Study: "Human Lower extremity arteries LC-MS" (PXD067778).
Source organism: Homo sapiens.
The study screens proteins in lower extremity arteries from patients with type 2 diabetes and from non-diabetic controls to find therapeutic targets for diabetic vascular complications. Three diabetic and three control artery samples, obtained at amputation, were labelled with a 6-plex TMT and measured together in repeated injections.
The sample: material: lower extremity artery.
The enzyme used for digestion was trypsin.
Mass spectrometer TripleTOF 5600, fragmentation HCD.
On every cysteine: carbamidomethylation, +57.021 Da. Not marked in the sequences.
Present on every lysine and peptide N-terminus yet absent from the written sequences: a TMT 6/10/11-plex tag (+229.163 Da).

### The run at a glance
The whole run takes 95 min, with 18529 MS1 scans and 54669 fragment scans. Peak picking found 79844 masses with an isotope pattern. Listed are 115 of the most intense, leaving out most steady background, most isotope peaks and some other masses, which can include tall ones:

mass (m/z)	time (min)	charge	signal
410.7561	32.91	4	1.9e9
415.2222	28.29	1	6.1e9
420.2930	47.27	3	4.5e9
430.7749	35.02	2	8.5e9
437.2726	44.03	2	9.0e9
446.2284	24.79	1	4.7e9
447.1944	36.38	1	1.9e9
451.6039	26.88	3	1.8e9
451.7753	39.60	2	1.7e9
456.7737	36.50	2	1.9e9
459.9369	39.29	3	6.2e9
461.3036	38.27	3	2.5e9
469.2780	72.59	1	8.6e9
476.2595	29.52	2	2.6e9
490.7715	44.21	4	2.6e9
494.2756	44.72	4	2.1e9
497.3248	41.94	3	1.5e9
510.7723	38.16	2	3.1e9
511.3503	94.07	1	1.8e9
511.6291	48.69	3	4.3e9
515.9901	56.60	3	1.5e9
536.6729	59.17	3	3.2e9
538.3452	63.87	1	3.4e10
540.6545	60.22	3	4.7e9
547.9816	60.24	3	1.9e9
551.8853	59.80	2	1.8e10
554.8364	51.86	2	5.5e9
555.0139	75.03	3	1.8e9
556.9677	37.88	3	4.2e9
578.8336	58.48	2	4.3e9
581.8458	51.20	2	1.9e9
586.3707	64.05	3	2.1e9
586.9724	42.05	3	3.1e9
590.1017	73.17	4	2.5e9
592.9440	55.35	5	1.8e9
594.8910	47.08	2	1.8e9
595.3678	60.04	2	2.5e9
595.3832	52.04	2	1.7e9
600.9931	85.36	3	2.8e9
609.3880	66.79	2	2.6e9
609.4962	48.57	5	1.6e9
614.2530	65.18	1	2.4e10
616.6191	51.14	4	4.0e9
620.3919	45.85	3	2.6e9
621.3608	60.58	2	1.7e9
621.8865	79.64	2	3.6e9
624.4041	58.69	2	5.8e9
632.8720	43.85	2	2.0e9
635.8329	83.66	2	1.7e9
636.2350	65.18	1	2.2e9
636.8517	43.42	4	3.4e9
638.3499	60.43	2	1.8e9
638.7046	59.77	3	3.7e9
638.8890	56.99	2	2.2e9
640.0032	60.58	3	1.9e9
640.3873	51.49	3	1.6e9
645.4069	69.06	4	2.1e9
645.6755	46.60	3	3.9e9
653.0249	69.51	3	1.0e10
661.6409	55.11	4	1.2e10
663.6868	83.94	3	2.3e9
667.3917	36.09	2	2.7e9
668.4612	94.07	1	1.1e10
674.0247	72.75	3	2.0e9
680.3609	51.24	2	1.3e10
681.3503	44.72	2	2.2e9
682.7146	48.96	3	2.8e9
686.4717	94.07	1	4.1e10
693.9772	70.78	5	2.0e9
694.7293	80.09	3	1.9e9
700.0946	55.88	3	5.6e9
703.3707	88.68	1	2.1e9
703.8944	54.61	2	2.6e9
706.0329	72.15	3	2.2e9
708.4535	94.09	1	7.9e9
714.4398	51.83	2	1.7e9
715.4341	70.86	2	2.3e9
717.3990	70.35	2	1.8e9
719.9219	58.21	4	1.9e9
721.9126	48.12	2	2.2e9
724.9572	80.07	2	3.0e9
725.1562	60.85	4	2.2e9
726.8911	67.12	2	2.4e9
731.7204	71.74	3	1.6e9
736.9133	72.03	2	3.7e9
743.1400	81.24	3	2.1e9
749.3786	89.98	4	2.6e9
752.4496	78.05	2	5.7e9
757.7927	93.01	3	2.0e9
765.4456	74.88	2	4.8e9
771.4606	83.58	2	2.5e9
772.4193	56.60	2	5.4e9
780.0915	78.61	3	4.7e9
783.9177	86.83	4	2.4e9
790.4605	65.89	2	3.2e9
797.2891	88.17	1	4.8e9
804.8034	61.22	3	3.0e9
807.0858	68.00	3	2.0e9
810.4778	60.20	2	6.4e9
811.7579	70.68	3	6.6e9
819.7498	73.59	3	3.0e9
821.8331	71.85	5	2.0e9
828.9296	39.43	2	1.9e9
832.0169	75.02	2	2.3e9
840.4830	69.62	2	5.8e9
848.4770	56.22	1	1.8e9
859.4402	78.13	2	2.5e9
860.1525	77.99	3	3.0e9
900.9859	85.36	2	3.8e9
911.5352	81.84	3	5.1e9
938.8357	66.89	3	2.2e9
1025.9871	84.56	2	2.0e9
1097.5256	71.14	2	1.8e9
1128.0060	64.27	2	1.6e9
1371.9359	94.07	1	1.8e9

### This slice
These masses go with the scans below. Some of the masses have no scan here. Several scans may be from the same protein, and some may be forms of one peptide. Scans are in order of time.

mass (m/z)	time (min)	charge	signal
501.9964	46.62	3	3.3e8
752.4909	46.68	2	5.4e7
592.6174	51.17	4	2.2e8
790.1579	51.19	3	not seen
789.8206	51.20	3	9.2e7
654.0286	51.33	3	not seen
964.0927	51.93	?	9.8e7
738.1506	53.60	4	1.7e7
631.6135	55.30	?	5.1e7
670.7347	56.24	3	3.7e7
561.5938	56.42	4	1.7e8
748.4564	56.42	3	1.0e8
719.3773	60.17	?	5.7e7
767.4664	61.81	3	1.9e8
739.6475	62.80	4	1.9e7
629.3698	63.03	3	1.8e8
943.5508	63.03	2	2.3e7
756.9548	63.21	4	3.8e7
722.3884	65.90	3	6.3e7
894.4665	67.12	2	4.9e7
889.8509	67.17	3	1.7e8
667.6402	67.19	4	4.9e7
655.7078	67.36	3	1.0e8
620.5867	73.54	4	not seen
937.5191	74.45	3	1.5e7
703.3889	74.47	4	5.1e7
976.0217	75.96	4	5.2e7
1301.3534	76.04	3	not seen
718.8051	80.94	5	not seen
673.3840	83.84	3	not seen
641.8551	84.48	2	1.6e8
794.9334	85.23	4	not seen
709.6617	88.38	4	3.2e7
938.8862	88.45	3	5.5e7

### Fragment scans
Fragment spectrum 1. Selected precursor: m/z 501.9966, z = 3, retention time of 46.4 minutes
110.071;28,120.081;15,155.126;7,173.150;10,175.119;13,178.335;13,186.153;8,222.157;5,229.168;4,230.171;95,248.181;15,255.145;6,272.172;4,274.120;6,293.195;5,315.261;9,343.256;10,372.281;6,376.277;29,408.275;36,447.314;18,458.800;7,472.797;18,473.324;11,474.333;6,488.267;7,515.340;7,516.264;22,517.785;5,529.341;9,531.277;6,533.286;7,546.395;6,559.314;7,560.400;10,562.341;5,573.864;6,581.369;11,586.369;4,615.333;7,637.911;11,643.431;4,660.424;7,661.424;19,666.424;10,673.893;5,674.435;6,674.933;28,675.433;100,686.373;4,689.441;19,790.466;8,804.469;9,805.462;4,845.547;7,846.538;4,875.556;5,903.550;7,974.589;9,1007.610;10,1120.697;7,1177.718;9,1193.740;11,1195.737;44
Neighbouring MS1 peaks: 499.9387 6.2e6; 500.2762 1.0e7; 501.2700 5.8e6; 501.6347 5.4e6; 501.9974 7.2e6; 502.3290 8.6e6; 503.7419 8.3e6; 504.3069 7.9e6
Assignments:
230.171	tag ion
315.261	a1
343.256	b1
376.277	y1
408.275	b3^2
447.314	y2
472.797	b4^2
529.341	b5^2
560.400	y3
581.369	y6^2
689.441	y4
804.469	y5
Peptide candidates:
  IKDELAK: very strong
Source protein: Myosin-2 (MYH2, Q9UKX2)
Another precursor seems to contribute: GNDVAFHFNPR [z=3] - y1 175.119, y2 272.172, b3 516.264, y4 533.286, b4 615.333, b5 686.373

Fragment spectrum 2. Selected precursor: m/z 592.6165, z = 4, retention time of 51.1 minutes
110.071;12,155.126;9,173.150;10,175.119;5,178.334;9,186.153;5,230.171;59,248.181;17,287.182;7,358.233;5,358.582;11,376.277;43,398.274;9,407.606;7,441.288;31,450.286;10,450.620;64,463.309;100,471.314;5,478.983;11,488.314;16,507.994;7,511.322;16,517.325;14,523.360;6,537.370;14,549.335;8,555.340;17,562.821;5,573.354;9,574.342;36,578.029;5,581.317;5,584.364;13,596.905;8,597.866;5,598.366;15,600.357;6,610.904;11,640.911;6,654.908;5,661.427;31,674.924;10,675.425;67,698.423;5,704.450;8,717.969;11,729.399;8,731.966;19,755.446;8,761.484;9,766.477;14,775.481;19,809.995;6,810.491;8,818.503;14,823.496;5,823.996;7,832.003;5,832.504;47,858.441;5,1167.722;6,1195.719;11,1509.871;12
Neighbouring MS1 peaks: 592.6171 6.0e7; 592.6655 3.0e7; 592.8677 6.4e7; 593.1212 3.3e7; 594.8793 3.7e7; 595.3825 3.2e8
Assignments:
230.171	tag ion
287.182	y3-H2O^2
358.582	b3^3
376.277	y1
407.606	b4^3
450.620	b5^3
463.309	y2
488.314	b6^3
517.325	b7^3
537.370	b3^2
555.340	b8^3
573.354	y3-H2O
574.342	y3-NH3
610.904	b4^2
675.425	b5^2
704.450	y4
731.966	b6^2
766.477	b7-H2O^2
775.481	b7^2
818.503	y5
823.496	b8-H2O^2
823.996	b8-NH3^2
832.504	b8^2
Peptide candidates:
  KKEFEISNLQSK: very strong
Source protein: Myosin-2 (MYH2, Q9UKX2)

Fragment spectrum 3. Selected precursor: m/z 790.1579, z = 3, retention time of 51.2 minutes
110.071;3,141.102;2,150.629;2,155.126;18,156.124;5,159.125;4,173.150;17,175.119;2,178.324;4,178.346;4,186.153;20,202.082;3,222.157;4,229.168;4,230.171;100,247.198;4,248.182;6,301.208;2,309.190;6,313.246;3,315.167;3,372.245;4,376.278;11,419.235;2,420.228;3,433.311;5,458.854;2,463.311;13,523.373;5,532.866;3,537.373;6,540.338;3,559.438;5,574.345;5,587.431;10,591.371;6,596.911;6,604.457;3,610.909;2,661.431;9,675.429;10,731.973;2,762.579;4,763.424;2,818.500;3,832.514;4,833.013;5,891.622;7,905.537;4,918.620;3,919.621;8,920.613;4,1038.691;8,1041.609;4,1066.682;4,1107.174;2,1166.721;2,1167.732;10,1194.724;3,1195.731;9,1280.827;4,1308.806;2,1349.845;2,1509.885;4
Assignments:
230.171	tag ion
376.278	y1
463.311	y2
537.373	b3^2
559.438	a1
574.345	y3-NH3
587.431	b1
591.371	y3
610.909	b4^2
675.429	b5^2
731.973	b6^2
818.500	y5
832.514	b8^2
833.013	b8^2+i
905.537	y6
1349.845	b5
Peptide candidates:
  KKEFEISNLQSK isolated at M+1: very strong
Source protein: Myosin-2 (MYH2, Q9UKX2)

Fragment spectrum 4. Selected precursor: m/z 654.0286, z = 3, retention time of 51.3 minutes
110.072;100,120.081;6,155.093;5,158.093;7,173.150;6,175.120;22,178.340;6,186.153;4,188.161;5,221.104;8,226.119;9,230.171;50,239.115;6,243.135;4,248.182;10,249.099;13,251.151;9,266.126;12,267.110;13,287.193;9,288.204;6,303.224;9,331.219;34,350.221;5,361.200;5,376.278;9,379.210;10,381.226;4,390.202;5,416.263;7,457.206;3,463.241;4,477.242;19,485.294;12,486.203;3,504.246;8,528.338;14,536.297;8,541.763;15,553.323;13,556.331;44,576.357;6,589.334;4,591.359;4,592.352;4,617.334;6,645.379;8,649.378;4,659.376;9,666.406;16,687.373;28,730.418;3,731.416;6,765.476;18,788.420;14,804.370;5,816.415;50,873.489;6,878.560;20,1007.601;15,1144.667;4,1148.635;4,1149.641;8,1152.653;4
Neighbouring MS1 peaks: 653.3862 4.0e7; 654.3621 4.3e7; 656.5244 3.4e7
Assignments:
110.072	immonium H
158.093	y1-NH3
175.120	y1
226.119	int PGA
230.171	tag ion
239.115	int EH-CO
243.135	int EL
249.099	int EH-H2O
251.151	int LH
266.126	int HQ
267.110	int EH
288.204	y2
303.224	a1
331.219	b1
350.221	int VLH
379.210	int LHQ
416.263	y3
477.242	b7^2
485.294	b3
486.203	int PGAME
528.338	a4
536.297	y4-NH3
541.763	b8^2
553.323	y4
556.331	b4
649.378	y5-NH3
659.376	a5
666.406	y5
687.373	b5
765.476	y6
788.420	a6
816.415	b6
878.560	y7
1007.601	y8
1144.667	y9
Peptide candidates:
  TPGAMEHELVLHQLR: very strong
Source protein: Myosin-2 (MYH2, Q9UKX2) (or a close relative)

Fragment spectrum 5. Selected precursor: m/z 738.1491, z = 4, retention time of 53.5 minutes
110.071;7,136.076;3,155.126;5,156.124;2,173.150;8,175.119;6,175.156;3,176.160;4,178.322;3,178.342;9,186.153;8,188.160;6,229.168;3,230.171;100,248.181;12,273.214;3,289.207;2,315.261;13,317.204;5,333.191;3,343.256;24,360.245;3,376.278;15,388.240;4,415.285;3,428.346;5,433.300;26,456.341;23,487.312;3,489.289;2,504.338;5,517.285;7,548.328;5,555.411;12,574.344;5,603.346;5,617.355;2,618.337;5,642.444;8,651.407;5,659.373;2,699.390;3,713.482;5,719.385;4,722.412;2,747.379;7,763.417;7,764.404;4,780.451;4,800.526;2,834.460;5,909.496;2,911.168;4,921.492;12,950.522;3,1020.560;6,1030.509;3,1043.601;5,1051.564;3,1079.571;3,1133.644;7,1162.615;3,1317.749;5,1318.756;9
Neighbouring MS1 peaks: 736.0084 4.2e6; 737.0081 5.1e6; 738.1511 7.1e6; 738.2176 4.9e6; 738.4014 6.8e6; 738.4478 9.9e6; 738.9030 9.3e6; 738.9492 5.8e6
Assignments:
230.171	tag ion
289.207	a1
317.204	b1
360.245	a2
376.278	y1
388.240	b2
487.312	y2-NH3
489.289	a3
504.338	y2
517.285	b3
618.337	b4
651.407	y3
719.385	a5
747.379	b5
763.417	y4-NH3
780.451	y4
909.496	y5
Peptide candidates:
  SAETEKEM[+15.9949]ATMKEEFQK: moderate
  SAETEKEMATM[+15.9949]KEEFQK: very weak
Too few site-determining ions to place the modification firmly.
Source protein: Myosin-2 (MYH2, Q9UKX2) (or a close relative)

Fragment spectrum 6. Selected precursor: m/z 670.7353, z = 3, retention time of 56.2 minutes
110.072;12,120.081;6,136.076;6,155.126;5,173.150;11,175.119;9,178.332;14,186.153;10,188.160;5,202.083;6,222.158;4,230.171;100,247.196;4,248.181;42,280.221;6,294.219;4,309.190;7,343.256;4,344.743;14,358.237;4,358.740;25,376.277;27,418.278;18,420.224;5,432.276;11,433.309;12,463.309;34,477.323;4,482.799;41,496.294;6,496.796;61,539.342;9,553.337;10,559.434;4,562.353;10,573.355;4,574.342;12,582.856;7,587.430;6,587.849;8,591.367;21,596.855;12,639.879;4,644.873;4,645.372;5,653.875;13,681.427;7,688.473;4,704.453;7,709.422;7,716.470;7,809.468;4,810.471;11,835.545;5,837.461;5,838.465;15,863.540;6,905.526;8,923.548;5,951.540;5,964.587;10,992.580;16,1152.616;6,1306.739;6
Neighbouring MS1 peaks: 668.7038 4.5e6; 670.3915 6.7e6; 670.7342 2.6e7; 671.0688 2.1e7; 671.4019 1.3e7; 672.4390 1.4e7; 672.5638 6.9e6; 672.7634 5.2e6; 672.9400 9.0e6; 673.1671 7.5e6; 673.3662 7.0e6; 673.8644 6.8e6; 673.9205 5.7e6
Compared with scan 2, the neutral mass is about 357.25 Da lighter. The peaks in common include that scan's y1, y2 and y4. Shifted by that mass, divided by the ion's charge: that scan's b3^2 to 358.740 (b2^2 here), b4^2 to 432.276 (b3^2 here), b5^2 to 496.796 (b4^2 here), b6^2 to 553.337 (b5^2 here), b7^2 to 596.855 (b6^2 here).
Assignments:
120.081	immonium F
202.083	int SN
230.171	tag ion
294.219	b1^2
358.740	b2^2
376.277	y1
432.276	b3^2
463.309	y2
496.796	b4^2
553.337	b5^2
559.434	a1
573.355	y3-H2O
574.342	y3-NH3
587.430	b1
587.849	b6-H2O^2
591.367	y3
596.855	b6^2
644.873	b7-H2O^2
645.372	b7-H2O^2+i
653.875	b7^2
688.473	a2
704.453	y4
716.470	b2
835.545	a3
863.540	b3
905.526	y6
964.587	a4
992.580	b4
1306.739	b7
Peptide candidates:
  KEFEISNLQSK: very strong
Source protein: Myosin-2 (MYH2, Q9UKX2)

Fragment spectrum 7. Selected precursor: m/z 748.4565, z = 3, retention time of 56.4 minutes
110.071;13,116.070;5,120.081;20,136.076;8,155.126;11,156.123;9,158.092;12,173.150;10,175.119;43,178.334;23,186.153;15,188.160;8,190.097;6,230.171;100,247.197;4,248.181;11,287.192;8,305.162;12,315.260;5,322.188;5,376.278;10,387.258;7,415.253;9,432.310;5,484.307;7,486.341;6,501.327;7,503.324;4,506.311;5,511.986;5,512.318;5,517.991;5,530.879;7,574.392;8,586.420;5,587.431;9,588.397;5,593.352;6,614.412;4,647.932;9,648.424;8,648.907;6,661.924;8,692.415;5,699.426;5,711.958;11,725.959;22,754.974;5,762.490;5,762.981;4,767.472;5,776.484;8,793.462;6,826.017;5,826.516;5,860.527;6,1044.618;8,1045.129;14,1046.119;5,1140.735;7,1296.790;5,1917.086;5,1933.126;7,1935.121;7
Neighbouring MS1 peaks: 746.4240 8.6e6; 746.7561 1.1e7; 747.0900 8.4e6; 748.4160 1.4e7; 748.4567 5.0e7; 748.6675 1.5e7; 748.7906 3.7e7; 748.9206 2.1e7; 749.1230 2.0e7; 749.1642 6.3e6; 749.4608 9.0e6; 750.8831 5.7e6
Assignments:
120.081	immonium F
158.092	y1-NH3
175.119	y1
230.171	tag ion
305.162	y2-NH3
322.188	y2
506.311	y4
587.431	b1
588.397	b5^2
593.352	y5
661.924	b6^2
692.415	y6
725.959	b7^2
767.472	b8-H2O^2
776.484	b8^2
793.462	y7
826.017	b9^2
826.516	b9^2+i
860.527	b10-H2O^2
Peptide candidates:
  KKGSSFQTVSALFR: very strong
Source protein: Myosin-2 (MYH2, Q9UKX2) (or a close relative)

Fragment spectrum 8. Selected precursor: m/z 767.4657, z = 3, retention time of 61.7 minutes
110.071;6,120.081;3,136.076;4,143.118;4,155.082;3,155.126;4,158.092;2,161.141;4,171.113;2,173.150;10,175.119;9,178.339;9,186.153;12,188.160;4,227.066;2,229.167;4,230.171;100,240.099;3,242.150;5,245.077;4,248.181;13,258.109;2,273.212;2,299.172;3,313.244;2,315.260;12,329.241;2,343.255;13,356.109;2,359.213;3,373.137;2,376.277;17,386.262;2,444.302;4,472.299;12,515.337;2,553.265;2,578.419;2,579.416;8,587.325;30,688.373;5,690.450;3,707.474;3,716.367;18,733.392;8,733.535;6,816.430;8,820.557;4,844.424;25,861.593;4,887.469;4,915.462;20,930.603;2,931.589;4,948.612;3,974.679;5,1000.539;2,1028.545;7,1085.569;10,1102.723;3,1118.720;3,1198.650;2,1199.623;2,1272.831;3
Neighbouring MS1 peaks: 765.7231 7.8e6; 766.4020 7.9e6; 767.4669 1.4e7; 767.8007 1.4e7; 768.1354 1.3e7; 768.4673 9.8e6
Assignments:
230.171	tag ion
242.150	int ALG
299.172	int GIQ
315.260	a1
343.255	b1
373.137	int DEQ
376.277	y1
444.302	a2
472.299	b2
587.325	b3
688.373	a4
716.367	b4
733.535	y2
816.430	a5
844.424	b5
861.593	y3
887.469	a6
915.462	b6
974.679	y4
1028.545	b7
1085.569	b8
1198.650	b9
1272.831	y7
Peptide candidates:
  IEDEQALGIQLQKK: very strong
Source protein: Myosin-2 (MYH2, Q9UKX2)

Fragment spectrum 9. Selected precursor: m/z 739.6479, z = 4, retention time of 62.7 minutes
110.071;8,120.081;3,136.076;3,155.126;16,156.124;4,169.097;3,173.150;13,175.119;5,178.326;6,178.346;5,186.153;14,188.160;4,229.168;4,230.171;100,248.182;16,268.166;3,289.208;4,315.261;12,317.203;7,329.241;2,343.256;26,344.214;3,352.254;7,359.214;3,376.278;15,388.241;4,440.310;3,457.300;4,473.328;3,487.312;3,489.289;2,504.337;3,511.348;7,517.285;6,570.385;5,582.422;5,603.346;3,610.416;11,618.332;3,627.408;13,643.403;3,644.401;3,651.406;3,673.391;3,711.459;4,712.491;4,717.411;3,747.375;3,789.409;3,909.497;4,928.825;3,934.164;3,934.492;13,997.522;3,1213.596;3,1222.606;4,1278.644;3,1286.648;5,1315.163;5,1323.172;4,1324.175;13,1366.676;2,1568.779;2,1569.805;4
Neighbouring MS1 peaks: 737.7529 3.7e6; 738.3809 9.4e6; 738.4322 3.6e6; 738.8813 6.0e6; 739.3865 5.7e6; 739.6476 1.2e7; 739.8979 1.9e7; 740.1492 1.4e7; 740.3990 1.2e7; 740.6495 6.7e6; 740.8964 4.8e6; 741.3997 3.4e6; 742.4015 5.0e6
Assignments:
120.081	immonium F
230.171	tag ion
289.208	a1
317.203	b1
376.278	y1
388.241	b2
487.312	y2-NH3
489.289	a3
504.337	y2
517.285	b3
618.332	b4
651.406	y3
747.375	b5
Peptide candidates:
  SAETEKEMATMKEEFQK with a sodium ion in place of a proton (+21.982 Da) (unlocalised): weak
Source protein: Myosin-2 (MYH2, Q9UKX2) (or a close relative), if the peptide is right

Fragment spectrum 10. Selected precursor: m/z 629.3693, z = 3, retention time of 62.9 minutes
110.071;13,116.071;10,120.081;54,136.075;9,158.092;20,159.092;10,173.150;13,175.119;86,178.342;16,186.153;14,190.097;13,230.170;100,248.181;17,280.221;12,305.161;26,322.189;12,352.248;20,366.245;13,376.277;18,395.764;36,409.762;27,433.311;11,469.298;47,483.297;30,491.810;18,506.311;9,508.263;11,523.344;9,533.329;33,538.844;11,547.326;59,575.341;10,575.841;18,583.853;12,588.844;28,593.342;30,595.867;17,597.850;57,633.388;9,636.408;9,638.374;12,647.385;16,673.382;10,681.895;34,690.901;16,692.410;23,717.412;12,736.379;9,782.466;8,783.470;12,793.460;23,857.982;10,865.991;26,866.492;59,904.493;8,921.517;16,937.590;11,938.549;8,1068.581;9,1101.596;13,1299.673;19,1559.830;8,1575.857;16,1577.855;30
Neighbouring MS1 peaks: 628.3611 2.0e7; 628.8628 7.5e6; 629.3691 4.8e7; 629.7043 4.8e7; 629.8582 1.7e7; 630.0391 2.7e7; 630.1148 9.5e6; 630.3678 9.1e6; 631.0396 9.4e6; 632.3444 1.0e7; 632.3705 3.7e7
Against scan 7, this peptide measures about 357.26 Da lighter. Recurring here: that scan's y1, y2, y4, y5, y6 and y7. Moved by the same mass, divided by the ion's charge: scan 7's b5^2 to 409.762 (b4^2 here), b6^2 to 483.297 (b5^2 here), b7^2 to 547.326 (b6^2 here), b8^2 to 597.850 (b7^2 here), b9^2 to 647.385 (b8^2 here).
Assignments:
120.081	immonium F
158.092	y1-NH3
175.119	y1
230.170	tag ion
305.161	y2-NH3
322.189	y2
366.245	b3^2
409.762	b4^2
483.297	b5^2
506.311	y4
547.326	b6^2
588.844	b7-H2O^2
593.342	y5
597.850	b7^2
638.374	b8-H2O^2
647.385	b8^2
681.895	b9-H2O^2
690.901	b9^2
692.410	y6
717.412	b10-H2O^2
793.460	y7
904.493	y8-NH3
921.517	y8
1068.581	y9
1299.673	y12
Peptide candidates:
  KGSSFQTVSALFR: very strong
Source protein: Myosin-2 (MYH2, Q9UKX2) (or a close relative)

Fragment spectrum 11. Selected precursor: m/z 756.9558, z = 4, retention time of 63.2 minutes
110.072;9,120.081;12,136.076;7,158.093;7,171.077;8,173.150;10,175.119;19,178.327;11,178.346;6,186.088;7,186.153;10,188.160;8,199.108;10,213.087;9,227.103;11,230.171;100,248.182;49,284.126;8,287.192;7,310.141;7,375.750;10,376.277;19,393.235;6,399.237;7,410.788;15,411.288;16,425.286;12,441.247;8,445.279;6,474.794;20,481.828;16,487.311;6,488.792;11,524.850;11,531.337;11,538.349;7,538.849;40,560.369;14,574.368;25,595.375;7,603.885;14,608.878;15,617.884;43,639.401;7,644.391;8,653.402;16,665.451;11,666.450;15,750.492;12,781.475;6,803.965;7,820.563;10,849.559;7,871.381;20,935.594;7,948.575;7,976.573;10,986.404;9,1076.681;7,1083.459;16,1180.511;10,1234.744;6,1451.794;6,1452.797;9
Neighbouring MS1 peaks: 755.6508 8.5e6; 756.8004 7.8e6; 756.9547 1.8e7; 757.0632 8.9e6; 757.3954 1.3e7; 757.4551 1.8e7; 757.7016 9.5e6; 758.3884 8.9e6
Assignments:
120.081	immonium F
136.076	immonium Y
230.171	tag ion
284.126	int PEG
375.750	b2^2
376.277	y1
393.235	b1
410.788	y3^2
425.286	b3^2
481.828	b4^2
524.850	y5^2
538.849	b5^2
574.368	b6^2
608.878	b7-H2O^2
617.884	b7^2
644.391	b8-H2O^2
653.402	b8^2
750.492	b2
803.965	y10^2
820.563	y3
849.559	b3
935.594	y4
1076.681	b5
Peptide candidates:
  YKVLNASAIPEGQFIDSKK: very strong
Source protein: Myosin-2 (MYH2, Q9UKX2) (or a close relative)

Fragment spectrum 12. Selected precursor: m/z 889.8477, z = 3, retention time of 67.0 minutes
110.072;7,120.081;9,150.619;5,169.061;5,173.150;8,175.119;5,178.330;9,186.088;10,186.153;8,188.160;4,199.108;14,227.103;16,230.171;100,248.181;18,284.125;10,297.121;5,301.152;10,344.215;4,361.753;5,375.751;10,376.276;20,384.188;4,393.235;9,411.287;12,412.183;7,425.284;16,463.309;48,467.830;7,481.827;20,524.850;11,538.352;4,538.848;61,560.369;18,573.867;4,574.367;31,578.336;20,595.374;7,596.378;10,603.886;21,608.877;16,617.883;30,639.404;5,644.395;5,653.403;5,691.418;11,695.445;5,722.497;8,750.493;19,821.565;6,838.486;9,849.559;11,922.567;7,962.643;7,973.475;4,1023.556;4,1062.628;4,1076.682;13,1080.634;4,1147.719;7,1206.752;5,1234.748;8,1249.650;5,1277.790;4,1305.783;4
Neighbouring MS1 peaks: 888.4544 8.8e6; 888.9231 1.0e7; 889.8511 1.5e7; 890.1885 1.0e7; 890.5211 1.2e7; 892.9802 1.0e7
Relative to scan 11, this peptide measures about 357.27 Da lighter. Shared peaks include scan 11's b3^2, b4^2, b5, b5^2, b6^2, b7^2, b8^2 and y1.
Assignments:
120.081	immonium F
186.088	int NA
199.108	int PE-CO
227.103	int PE
230.171	tag ion
284.125	int PEG
375.751	b2^2
376.276	y1
393.235	b1
412.183	int PEGQ
425.284	b3^2
463.309	y2
481.827	b4^2
538.848	b5^2
574.367	b6^2
578.336	y3
608.877	b7-H2O^2
617.883	b7^2
644.395	b8-H2O^2
653.403	b8^2
691.418	y4
722.497	a2
750.493	b2
821.565	a3
838.486	y5
849.559	b3
962.643	b4
1023.556	y7
1076.682	b5
1147.719	b6
1234.748	b7
1249.650	y9
1305.783	b8
Peptide candidates:
  YKVLNASAIPEGQFIDSK: very strong
Source protein: Myosin-2 (MYH2, Q9UKX2) (or a close relative)

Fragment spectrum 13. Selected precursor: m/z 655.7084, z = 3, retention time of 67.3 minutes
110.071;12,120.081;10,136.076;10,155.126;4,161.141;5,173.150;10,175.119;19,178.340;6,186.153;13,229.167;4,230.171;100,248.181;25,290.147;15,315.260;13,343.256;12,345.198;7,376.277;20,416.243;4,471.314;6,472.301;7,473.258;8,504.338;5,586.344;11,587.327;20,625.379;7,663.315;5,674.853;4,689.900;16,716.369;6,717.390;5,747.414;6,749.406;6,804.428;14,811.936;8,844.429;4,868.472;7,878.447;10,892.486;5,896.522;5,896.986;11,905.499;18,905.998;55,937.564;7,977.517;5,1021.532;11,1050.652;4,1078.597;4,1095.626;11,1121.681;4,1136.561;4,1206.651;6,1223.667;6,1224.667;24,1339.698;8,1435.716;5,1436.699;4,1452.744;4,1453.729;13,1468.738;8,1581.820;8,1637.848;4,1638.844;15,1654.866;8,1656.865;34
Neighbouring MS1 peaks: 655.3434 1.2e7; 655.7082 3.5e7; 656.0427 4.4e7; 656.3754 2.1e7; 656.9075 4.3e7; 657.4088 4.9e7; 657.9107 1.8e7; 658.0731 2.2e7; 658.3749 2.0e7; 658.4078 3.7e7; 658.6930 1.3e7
Assignments: -
Peptide candidates: no peptide assigned

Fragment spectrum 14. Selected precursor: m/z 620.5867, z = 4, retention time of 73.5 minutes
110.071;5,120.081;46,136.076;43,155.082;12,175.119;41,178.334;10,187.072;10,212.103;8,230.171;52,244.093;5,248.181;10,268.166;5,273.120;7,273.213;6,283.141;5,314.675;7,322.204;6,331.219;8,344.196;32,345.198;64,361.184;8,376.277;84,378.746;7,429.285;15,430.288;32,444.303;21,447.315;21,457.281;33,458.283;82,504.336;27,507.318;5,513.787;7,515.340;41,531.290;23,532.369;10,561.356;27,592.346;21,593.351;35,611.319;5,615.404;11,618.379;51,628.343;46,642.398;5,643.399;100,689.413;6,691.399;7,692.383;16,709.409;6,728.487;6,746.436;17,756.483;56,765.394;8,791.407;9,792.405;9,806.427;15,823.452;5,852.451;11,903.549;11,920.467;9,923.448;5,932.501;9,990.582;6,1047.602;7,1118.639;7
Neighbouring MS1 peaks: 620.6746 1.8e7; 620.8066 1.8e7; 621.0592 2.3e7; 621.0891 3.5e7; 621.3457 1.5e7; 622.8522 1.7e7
Assignments:
120.081	immonium F
187.072	int EG
230.171	tag ion
244.093	int GEG
331.219	b1
376.277	y1
430.288	y2-NH3
444.303	b2
447.315	y2
504.336	y3
515.340	b3
561.356	y4
615.404	a4
618.379	y5
643.399	b4
689.413	y6
728.487	a5
746.436	y7
756.483	b5
903.549	b6
932.501	y9
990.582	b7
1047.602	b8
1118.639	b9
Peptide candidates:
  TLAQLFSGAQTAEGEGAGGGAK: very strong
Source protein: Myosin-2 (MYH2, Q9UKX2)

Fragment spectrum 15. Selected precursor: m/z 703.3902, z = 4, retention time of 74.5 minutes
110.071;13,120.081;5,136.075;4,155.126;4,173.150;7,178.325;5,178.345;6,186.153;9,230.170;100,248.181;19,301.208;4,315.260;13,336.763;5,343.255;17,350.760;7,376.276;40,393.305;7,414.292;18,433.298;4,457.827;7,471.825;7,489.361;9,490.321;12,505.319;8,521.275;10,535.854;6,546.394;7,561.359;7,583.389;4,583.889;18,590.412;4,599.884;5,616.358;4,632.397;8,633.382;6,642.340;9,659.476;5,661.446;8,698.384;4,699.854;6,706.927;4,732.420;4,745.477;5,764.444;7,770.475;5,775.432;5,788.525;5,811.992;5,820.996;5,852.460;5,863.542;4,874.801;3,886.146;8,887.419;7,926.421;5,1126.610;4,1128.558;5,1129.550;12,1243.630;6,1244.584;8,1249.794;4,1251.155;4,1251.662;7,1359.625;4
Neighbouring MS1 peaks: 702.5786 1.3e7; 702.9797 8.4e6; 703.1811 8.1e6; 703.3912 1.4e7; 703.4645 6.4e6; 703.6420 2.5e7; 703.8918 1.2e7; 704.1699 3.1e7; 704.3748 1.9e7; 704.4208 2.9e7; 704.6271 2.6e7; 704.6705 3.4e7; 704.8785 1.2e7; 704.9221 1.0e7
Assignments:
230.170	tag ion
315.260	a1
343.255	b1
350.760	b2^2
376.276	y1
471.825	b4^2
505.319	y2
535.854	b5^2
599.884	b6^2
616.358	y3-NH3
633.382	y3
642.340	y9^2
699.854	y10^2
706.927	b8^2
764.444	b9^2
811.992	b10-H2O^2
820.996	b10^2
Peptide candidates:
  IKLEQQVDDLEGSLEQEK and a sodium ion in place of a proton (+21.982 Da), position not fixed by the fragments: strong
Source protein: Myosin-2 (MYH2, Q9UKX2) (or a close relative)

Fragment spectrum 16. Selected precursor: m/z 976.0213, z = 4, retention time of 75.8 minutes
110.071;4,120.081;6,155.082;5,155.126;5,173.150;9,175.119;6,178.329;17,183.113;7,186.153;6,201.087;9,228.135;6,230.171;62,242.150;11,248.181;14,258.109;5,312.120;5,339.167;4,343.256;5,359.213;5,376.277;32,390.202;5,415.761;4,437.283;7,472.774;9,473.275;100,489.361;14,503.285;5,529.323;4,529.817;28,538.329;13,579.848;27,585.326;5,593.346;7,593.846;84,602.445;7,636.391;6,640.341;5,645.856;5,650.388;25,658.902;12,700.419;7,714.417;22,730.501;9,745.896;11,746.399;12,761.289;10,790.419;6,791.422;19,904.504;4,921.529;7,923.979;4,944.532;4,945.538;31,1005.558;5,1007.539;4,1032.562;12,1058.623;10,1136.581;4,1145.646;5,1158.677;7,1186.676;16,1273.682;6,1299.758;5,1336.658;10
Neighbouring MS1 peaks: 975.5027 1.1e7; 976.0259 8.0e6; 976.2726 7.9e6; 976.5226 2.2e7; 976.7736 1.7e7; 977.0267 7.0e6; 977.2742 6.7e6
Assignments:
201.087	int AE
228.135	int QV
230.171	tag ion
242.150	int LQ
258.109	int AEG
359.213	b1
376.277	y1
415.761	b3^2
473.275	b4^2
489.361	y2
503.285	y6^2
529.817	b5^2
593.846	b6^2
602.445	y3
645.856	y8^2
650.388	b7^2
700.419	int KNDL
714.417	b8^2
730.501	y4
745.896	y10^2
746.399	y10^2+i
923.979	y14^2
945.538	b4
1005.558	y6
1058.623	b5
1186.676	b6
1273.682	y8-NH3
1299.758	b7
Peptide candidates:
  EKNDLQLQVQAEAEGLADAEERCDQLIK: very strong
Source protein: Myosin-2 (MYH2, Q9UKX2)

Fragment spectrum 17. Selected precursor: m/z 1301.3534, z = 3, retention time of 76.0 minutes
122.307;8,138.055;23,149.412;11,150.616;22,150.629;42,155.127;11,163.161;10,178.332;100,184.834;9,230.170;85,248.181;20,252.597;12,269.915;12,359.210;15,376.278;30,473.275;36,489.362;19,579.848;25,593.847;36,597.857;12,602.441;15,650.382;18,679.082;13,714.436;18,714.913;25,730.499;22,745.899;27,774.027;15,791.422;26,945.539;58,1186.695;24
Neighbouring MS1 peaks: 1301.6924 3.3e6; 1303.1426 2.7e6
Relative to scan 16, this peptide measures about 0.98 Da heavier. Recurring here: scan 16's b6, b6^2, b7^2, y1, y2, y3, y4 and y10^2. Moved by the same mass, divided by the ion's charge: that scan's b8^2 to 714.913.
Assignments:
230.170	tag ion
359.210	b1
376.278	y1
473.275	b4^2
489.362	y2
593.847	b6^2
602.441	y3
650.382	b7^2
714.913	b8^2
730.499	y4
745.899	y10^2
945.539	b4
1186.695	b6
Peptide candidates:
  EKNDLQLQ[+0.9840]VQAEAEGLADAEERCDQLIK: weak
  EKNDLQLQVQ[+0.9840]AEAEGLADAEERCDQLIK: very weak
  EKNDLQLQVQAEAEGLADAEERCDQLIK isolated at M+1: very weak
The extra dalton could be deamidation or an isotope peak.
Source protein: Myosin-2 (MYH2, Q9UKX2)

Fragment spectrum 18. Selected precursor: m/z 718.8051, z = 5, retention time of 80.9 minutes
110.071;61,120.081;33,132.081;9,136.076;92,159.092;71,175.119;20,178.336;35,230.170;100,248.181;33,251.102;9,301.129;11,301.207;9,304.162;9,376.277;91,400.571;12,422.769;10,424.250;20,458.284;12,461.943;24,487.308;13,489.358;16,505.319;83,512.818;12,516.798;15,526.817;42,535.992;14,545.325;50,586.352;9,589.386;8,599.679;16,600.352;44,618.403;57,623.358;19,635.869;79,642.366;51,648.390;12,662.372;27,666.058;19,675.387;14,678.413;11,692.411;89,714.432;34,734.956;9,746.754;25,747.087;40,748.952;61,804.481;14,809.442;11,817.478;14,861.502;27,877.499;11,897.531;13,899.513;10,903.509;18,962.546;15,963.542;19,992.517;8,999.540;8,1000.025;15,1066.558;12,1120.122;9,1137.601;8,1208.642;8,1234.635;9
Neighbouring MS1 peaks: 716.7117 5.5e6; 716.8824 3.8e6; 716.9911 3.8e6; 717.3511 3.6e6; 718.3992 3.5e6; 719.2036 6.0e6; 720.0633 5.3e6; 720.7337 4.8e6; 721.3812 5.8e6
Assignments:
110.071	immonium H
120.081	immonium F
136.076	immonium Y
159.092	immonium W
230.170	tag ion
301.129	int HY
376.277	y1
400.571	b7^3
422.769	b4^2
424.250	b8^3
458.284	b5^2
461.943	b9^3
487.308	y2-H2O
505.319	y2
526.817	b6^2
545.325	b11^3
599.679	b12^3
600.352	b7^2
618.403	y3
623.358	b13^3
635.869	b8^2
642.366	b14^3
675.387	b15^3
692.411	b9^2
746.754	b17^3
747.087	b17^3+i
748.952	b10^2
804.481	y4
817.478	b11^2
861.502	y5
962.546	y6
Peptide candidates:
  GKAEAHFALIHYAGVVDYNITGWLEK: very strong
Source protein: Myosin-2 (MYH2, Q9UKX2)
Another precursor seems to contribute: VGLTNYAAAYCTGLLLAR [z=3] - y1 175.119, b5 714.432, b6 877.499, y8 903.509, y11 1208.642

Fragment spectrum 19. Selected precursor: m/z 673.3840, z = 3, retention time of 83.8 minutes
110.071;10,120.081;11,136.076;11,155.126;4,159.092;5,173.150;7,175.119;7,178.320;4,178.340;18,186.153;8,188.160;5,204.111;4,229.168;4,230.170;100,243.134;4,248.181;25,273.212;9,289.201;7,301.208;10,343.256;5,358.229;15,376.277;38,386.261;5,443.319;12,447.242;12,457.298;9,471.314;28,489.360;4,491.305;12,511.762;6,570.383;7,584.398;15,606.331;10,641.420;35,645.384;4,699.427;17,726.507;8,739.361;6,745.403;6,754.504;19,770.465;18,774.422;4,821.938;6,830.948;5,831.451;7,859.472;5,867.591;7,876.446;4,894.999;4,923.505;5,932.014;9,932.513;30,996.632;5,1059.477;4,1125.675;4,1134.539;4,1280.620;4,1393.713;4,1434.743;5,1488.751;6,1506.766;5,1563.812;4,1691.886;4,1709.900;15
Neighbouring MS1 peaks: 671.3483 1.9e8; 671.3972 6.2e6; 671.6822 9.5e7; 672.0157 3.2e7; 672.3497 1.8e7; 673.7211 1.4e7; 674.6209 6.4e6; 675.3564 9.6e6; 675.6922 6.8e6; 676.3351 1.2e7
Assignments:
230.170	tag ion
273.212	a1
301.208	b1
358.229	b2
376.277	y1
443.319	a3
447.242	y5^2
471.314	b3
491.305	y2
511.762	y6^2
584.398	b4
606.331	y3
641.420	b5
726.507	a6
745.403	y4-NH3
754.504	b6
774.422	y11^2
821.938	b13^2
859.472	y13^2
867.591	b7
876.446	y5-NH3
996.632	b8
1125.675	b9
1134.539	y7-NH3
1434.743	y10
Peptide candidates:
  AGLLGLLEEMRDDK: very strong
Source protein: Myosin-2 (MYH2, Q9UKX2)

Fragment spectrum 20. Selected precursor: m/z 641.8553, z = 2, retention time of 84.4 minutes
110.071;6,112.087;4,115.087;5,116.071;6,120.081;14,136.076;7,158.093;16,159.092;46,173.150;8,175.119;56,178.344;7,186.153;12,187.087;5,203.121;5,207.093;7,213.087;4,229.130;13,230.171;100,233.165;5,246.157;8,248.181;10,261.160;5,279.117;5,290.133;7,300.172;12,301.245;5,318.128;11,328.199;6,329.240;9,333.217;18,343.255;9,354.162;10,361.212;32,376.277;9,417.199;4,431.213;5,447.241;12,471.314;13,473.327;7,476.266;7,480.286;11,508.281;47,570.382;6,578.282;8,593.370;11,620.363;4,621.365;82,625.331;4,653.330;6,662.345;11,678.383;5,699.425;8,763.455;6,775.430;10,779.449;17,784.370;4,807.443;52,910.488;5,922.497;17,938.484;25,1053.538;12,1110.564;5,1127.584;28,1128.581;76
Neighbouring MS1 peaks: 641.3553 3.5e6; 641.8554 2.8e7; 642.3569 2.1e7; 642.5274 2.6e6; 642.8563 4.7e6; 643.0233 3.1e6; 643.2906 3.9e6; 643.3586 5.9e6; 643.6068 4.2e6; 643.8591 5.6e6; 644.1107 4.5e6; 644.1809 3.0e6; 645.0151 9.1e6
Assignments:
112.087	immonium R-NH3
120.081	immonium F
158.093	y1-NH3
159.092	immonium W
175.119	y1
229.130	y2-NH3
230.171	tag ion
233.165	int FL-CO
246.157	y2
261.160	int FL
290.133	int WM-CO
300.172	int LW
318.128	int WM
328.199	y3-NH3
333.217	a1
361.212	b1
417.199	int WMV
431.213	int LWM
447.241	int FLW
476.266	y4
480.286	a2
508.281	b2
578.282	int FLWM
593.370	a3
621.365	b3
662.345	y5
775.430	y6
779.449	a4
807.443	b4
910.488	a5
922.497	y7
938.484	b5
Peptide candidates:
  MFLWMVAR: very strong
Source protein: Myosin-2 (MYH2, Q9UKX2)

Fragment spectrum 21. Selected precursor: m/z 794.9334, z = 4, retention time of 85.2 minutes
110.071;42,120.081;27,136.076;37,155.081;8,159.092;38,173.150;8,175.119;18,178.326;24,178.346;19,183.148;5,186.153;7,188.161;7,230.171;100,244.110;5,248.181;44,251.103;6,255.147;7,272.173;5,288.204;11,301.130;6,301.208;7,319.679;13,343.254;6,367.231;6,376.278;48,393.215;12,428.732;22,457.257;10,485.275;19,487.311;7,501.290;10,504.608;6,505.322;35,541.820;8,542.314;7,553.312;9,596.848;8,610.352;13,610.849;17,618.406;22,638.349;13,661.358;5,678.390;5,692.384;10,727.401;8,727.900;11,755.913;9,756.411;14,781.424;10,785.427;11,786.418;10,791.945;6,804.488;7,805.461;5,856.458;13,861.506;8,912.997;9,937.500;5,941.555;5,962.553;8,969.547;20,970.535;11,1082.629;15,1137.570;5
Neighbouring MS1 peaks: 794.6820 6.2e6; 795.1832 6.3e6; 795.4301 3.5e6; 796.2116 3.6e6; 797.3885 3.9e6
Assignments:
110.071	immonium H
120.081	immonium F
136.076	immonium Y
159.092	immonium W
230.171	tag ion
244.110	int GW
301.130	int HY
301.208	b1
319.679	b4^2
376.278	y1
393.215	b5^2
428.732	b6^2
485.275	b7^2
487.311	y2-H2O
501.290	b3
505.322	y2
541.820	b8^2
610.352	b9^2
610.849	b9^2+i
618.406	y3
638.349	b4
727.401	b11^2
727.900	b11^2+i
755.913	b12^2
756.411	b12^2+i
785.427	b5
804.488	y4
856.458	b6
861.506	y5
962.553	y6
969.547	b7
1082.629	b8
Peptide candidates:
  AEAHFALIHYAGVVDYNITGWLEK isolated at M+1: very strong
Source protein: Myosin-2 (MYH2, Q9UKX2)

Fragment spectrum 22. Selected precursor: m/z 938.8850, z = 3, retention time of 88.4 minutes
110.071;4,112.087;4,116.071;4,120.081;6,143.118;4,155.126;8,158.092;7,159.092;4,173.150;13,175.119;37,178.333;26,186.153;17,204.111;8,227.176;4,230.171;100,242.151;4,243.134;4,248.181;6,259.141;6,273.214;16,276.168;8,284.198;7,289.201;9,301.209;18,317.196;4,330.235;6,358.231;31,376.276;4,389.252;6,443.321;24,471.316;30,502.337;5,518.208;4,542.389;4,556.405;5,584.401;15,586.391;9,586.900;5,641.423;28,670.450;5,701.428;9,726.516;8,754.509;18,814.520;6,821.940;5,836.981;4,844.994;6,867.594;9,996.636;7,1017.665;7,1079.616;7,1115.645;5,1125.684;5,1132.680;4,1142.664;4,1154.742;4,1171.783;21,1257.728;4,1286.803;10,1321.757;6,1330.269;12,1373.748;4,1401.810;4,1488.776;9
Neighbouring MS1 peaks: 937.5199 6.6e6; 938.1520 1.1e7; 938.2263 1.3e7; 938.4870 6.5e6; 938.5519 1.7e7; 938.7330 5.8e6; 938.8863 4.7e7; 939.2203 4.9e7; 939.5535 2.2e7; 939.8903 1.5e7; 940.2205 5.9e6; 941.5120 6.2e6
Assignments:
112.087	immonium R-NH3
158.092	y1-NH3
175.119	y1
227.176	int LL
230.171	tag ion
242.151	int QL
243.134	int LE
259.141	y2-NH3
273.214	a1
276.168	y2
284.198	int GLL
301.209	b1
330.235	a2
358.231	b2
389.252	y3
443.321	a3
471.316	b3
502.337	y4
518.208	int MRDD
542.389	int KLA
556.405	a4
584.401	b4
586.391	y8^2
641.423	b5
670.450	int KLAQ
701.428	y6
726.516	a6
754.509	b6
814.520	y7
821.940	b13^2
844.994	y12^2
867.594	b7
996.636	b8
1115.645	y17^2
1125.684	b9
1154.742	y8-NH3
1171.783	y8
1286.803	y9
Peptide candidates:
  AGLLGLLEEMRDDKLAQLITR isolated at M+1: very strong
Source protein: Myosin-2 (MYH2, Q9UKX2)

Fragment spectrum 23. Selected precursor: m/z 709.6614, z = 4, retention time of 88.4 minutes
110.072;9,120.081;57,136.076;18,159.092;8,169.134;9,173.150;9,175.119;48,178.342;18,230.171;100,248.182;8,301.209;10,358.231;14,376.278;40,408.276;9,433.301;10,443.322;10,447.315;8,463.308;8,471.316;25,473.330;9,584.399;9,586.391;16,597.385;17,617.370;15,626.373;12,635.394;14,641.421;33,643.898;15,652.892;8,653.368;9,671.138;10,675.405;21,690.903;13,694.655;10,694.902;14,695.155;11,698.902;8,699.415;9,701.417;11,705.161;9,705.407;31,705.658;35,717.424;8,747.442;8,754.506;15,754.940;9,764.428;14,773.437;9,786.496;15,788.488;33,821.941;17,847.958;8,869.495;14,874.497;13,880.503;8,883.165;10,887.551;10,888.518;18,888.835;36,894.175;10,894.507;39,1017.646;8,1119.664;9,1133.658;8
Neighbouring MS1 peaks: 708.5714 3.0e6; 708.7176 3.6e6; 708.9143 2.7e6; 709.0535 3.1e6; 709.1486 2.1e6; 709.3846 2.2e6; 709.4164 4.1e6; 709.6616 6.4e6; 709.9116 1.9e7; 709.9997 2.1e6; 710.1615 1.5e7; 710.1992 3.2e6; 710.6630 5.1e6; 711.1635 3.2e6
Assignments: -
Peptide candidates: not identified

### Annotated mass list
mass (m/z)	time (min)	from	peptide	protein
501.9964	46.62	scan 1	IKDELAK	MYH2
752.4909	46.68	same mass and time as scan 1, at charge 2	IKDELAK	MYH2
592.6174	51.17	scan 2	KKEFEISNLQSK	MYH2
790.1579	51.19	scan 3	KKEFEISNLQSK isolated at M+1	MYH2
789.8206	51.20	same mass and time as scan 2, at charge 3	KKEFEISNLQSK	MYH2
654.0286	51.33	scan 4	TPGAMEHELVLHQLR	MYH2 (or a close relative)
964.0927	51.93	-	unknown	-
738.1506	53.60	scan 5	SAETEKEM[+15.9949]ATMKEEFQK (site uncertain)	MYH2 (or a close relative)
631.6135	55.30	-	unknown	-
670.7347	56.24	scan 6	KEFEISNLQSK	MYH2
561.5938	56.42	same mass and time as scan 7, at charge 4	KKGSSFQTVSALFR	MYH2 (or a close relative)
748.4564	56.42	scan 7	KKGSSFQTVSALFR	MYH2 (or a close relative)
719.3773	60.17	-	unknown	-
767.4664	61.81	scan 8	IEDEQALGIQLQKK	MYH2
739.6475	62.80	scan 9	SAETEKEMATMKEEFQK with a sodium ion in place of a proton (+21.982 Da) (unlocalised) (only a guess)	MYH2 (or a close relative), if the peptide is right
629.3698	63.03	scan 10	KGSSFQTVSALFR	MYH2 (or a close relative)
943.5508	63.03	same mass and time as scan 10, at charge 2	KGSSFQTVSALFR	MYH2 (or a close relative)
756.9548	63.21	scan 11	YKVLNASAIPEGQFIDSKK	MYH2 (or a close relative)
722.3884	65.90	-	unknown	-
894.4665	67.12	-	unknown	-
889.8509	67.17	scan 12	YKVLNASAIPEGQFIDSK	MYH2 (or a close relative)
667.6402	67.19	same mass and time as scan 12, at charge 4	YKVLNASAIPEGQFIDSK	MYH2 (or a close relative)
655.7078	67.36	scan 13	unknown	-
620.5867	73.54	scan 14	TLAQLFSGAQTAEGEGAGGGAK	MYH2
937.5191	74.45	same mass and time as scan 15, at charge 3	IKLEQQVDDLEGSLEQEK plus a sodium ion in place of a proton (+21.982 Da), site not determined	MYH2 (or a close relative)
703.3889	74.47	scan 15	IKLEQQVDDLEGSLEQEK with a sodium ion in place of a proton (+21.982 Da) (unlocalised)	MYH2 (or a close relative)
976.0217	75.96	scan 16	EKNDLQLQVQAEAEGLADAEERCDQLIK	MYH2
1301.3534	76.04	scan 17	EKNDLQLQ[+0.9840]VQAEAEGLADAEERCDQLIK (uncertain)	MYH2
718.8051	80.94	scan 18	GKAEAHFALIHYAGVVDYNITGWLEK	MYH2
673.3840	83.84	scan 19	AGLLGLLEEMRDDK	MYH2
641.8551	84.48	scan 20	MFLWMVAR	MYH2
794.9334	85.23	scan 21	AEAHFALIHYAGVVDYNITGWLEK isolated at M+1	MYH2
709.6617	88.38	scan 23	unknown	-
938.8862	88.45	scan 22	AGLLGLLEEMRDDKLAQLITR isolated at M+1	MYH2

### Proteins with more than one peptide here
- Scans 1, 2, 3, 4, 5, 6, 7, 8, 10, 11, 12, 14, 15, 16, 17, 18, 19, 20, 21 and 22: 18 peptides of Myosin-2 (MYH2, Q9UKX2). These scans cover residues 438-445, 574-599, 619-640, 645-658, 686-700, 728-746, 773-793, 848-871, 889-916, 1031-1048 and 1088-1113 of its 1941 residues. 7 of the peptides could also come from a close relative. Scan 9 may belong here too.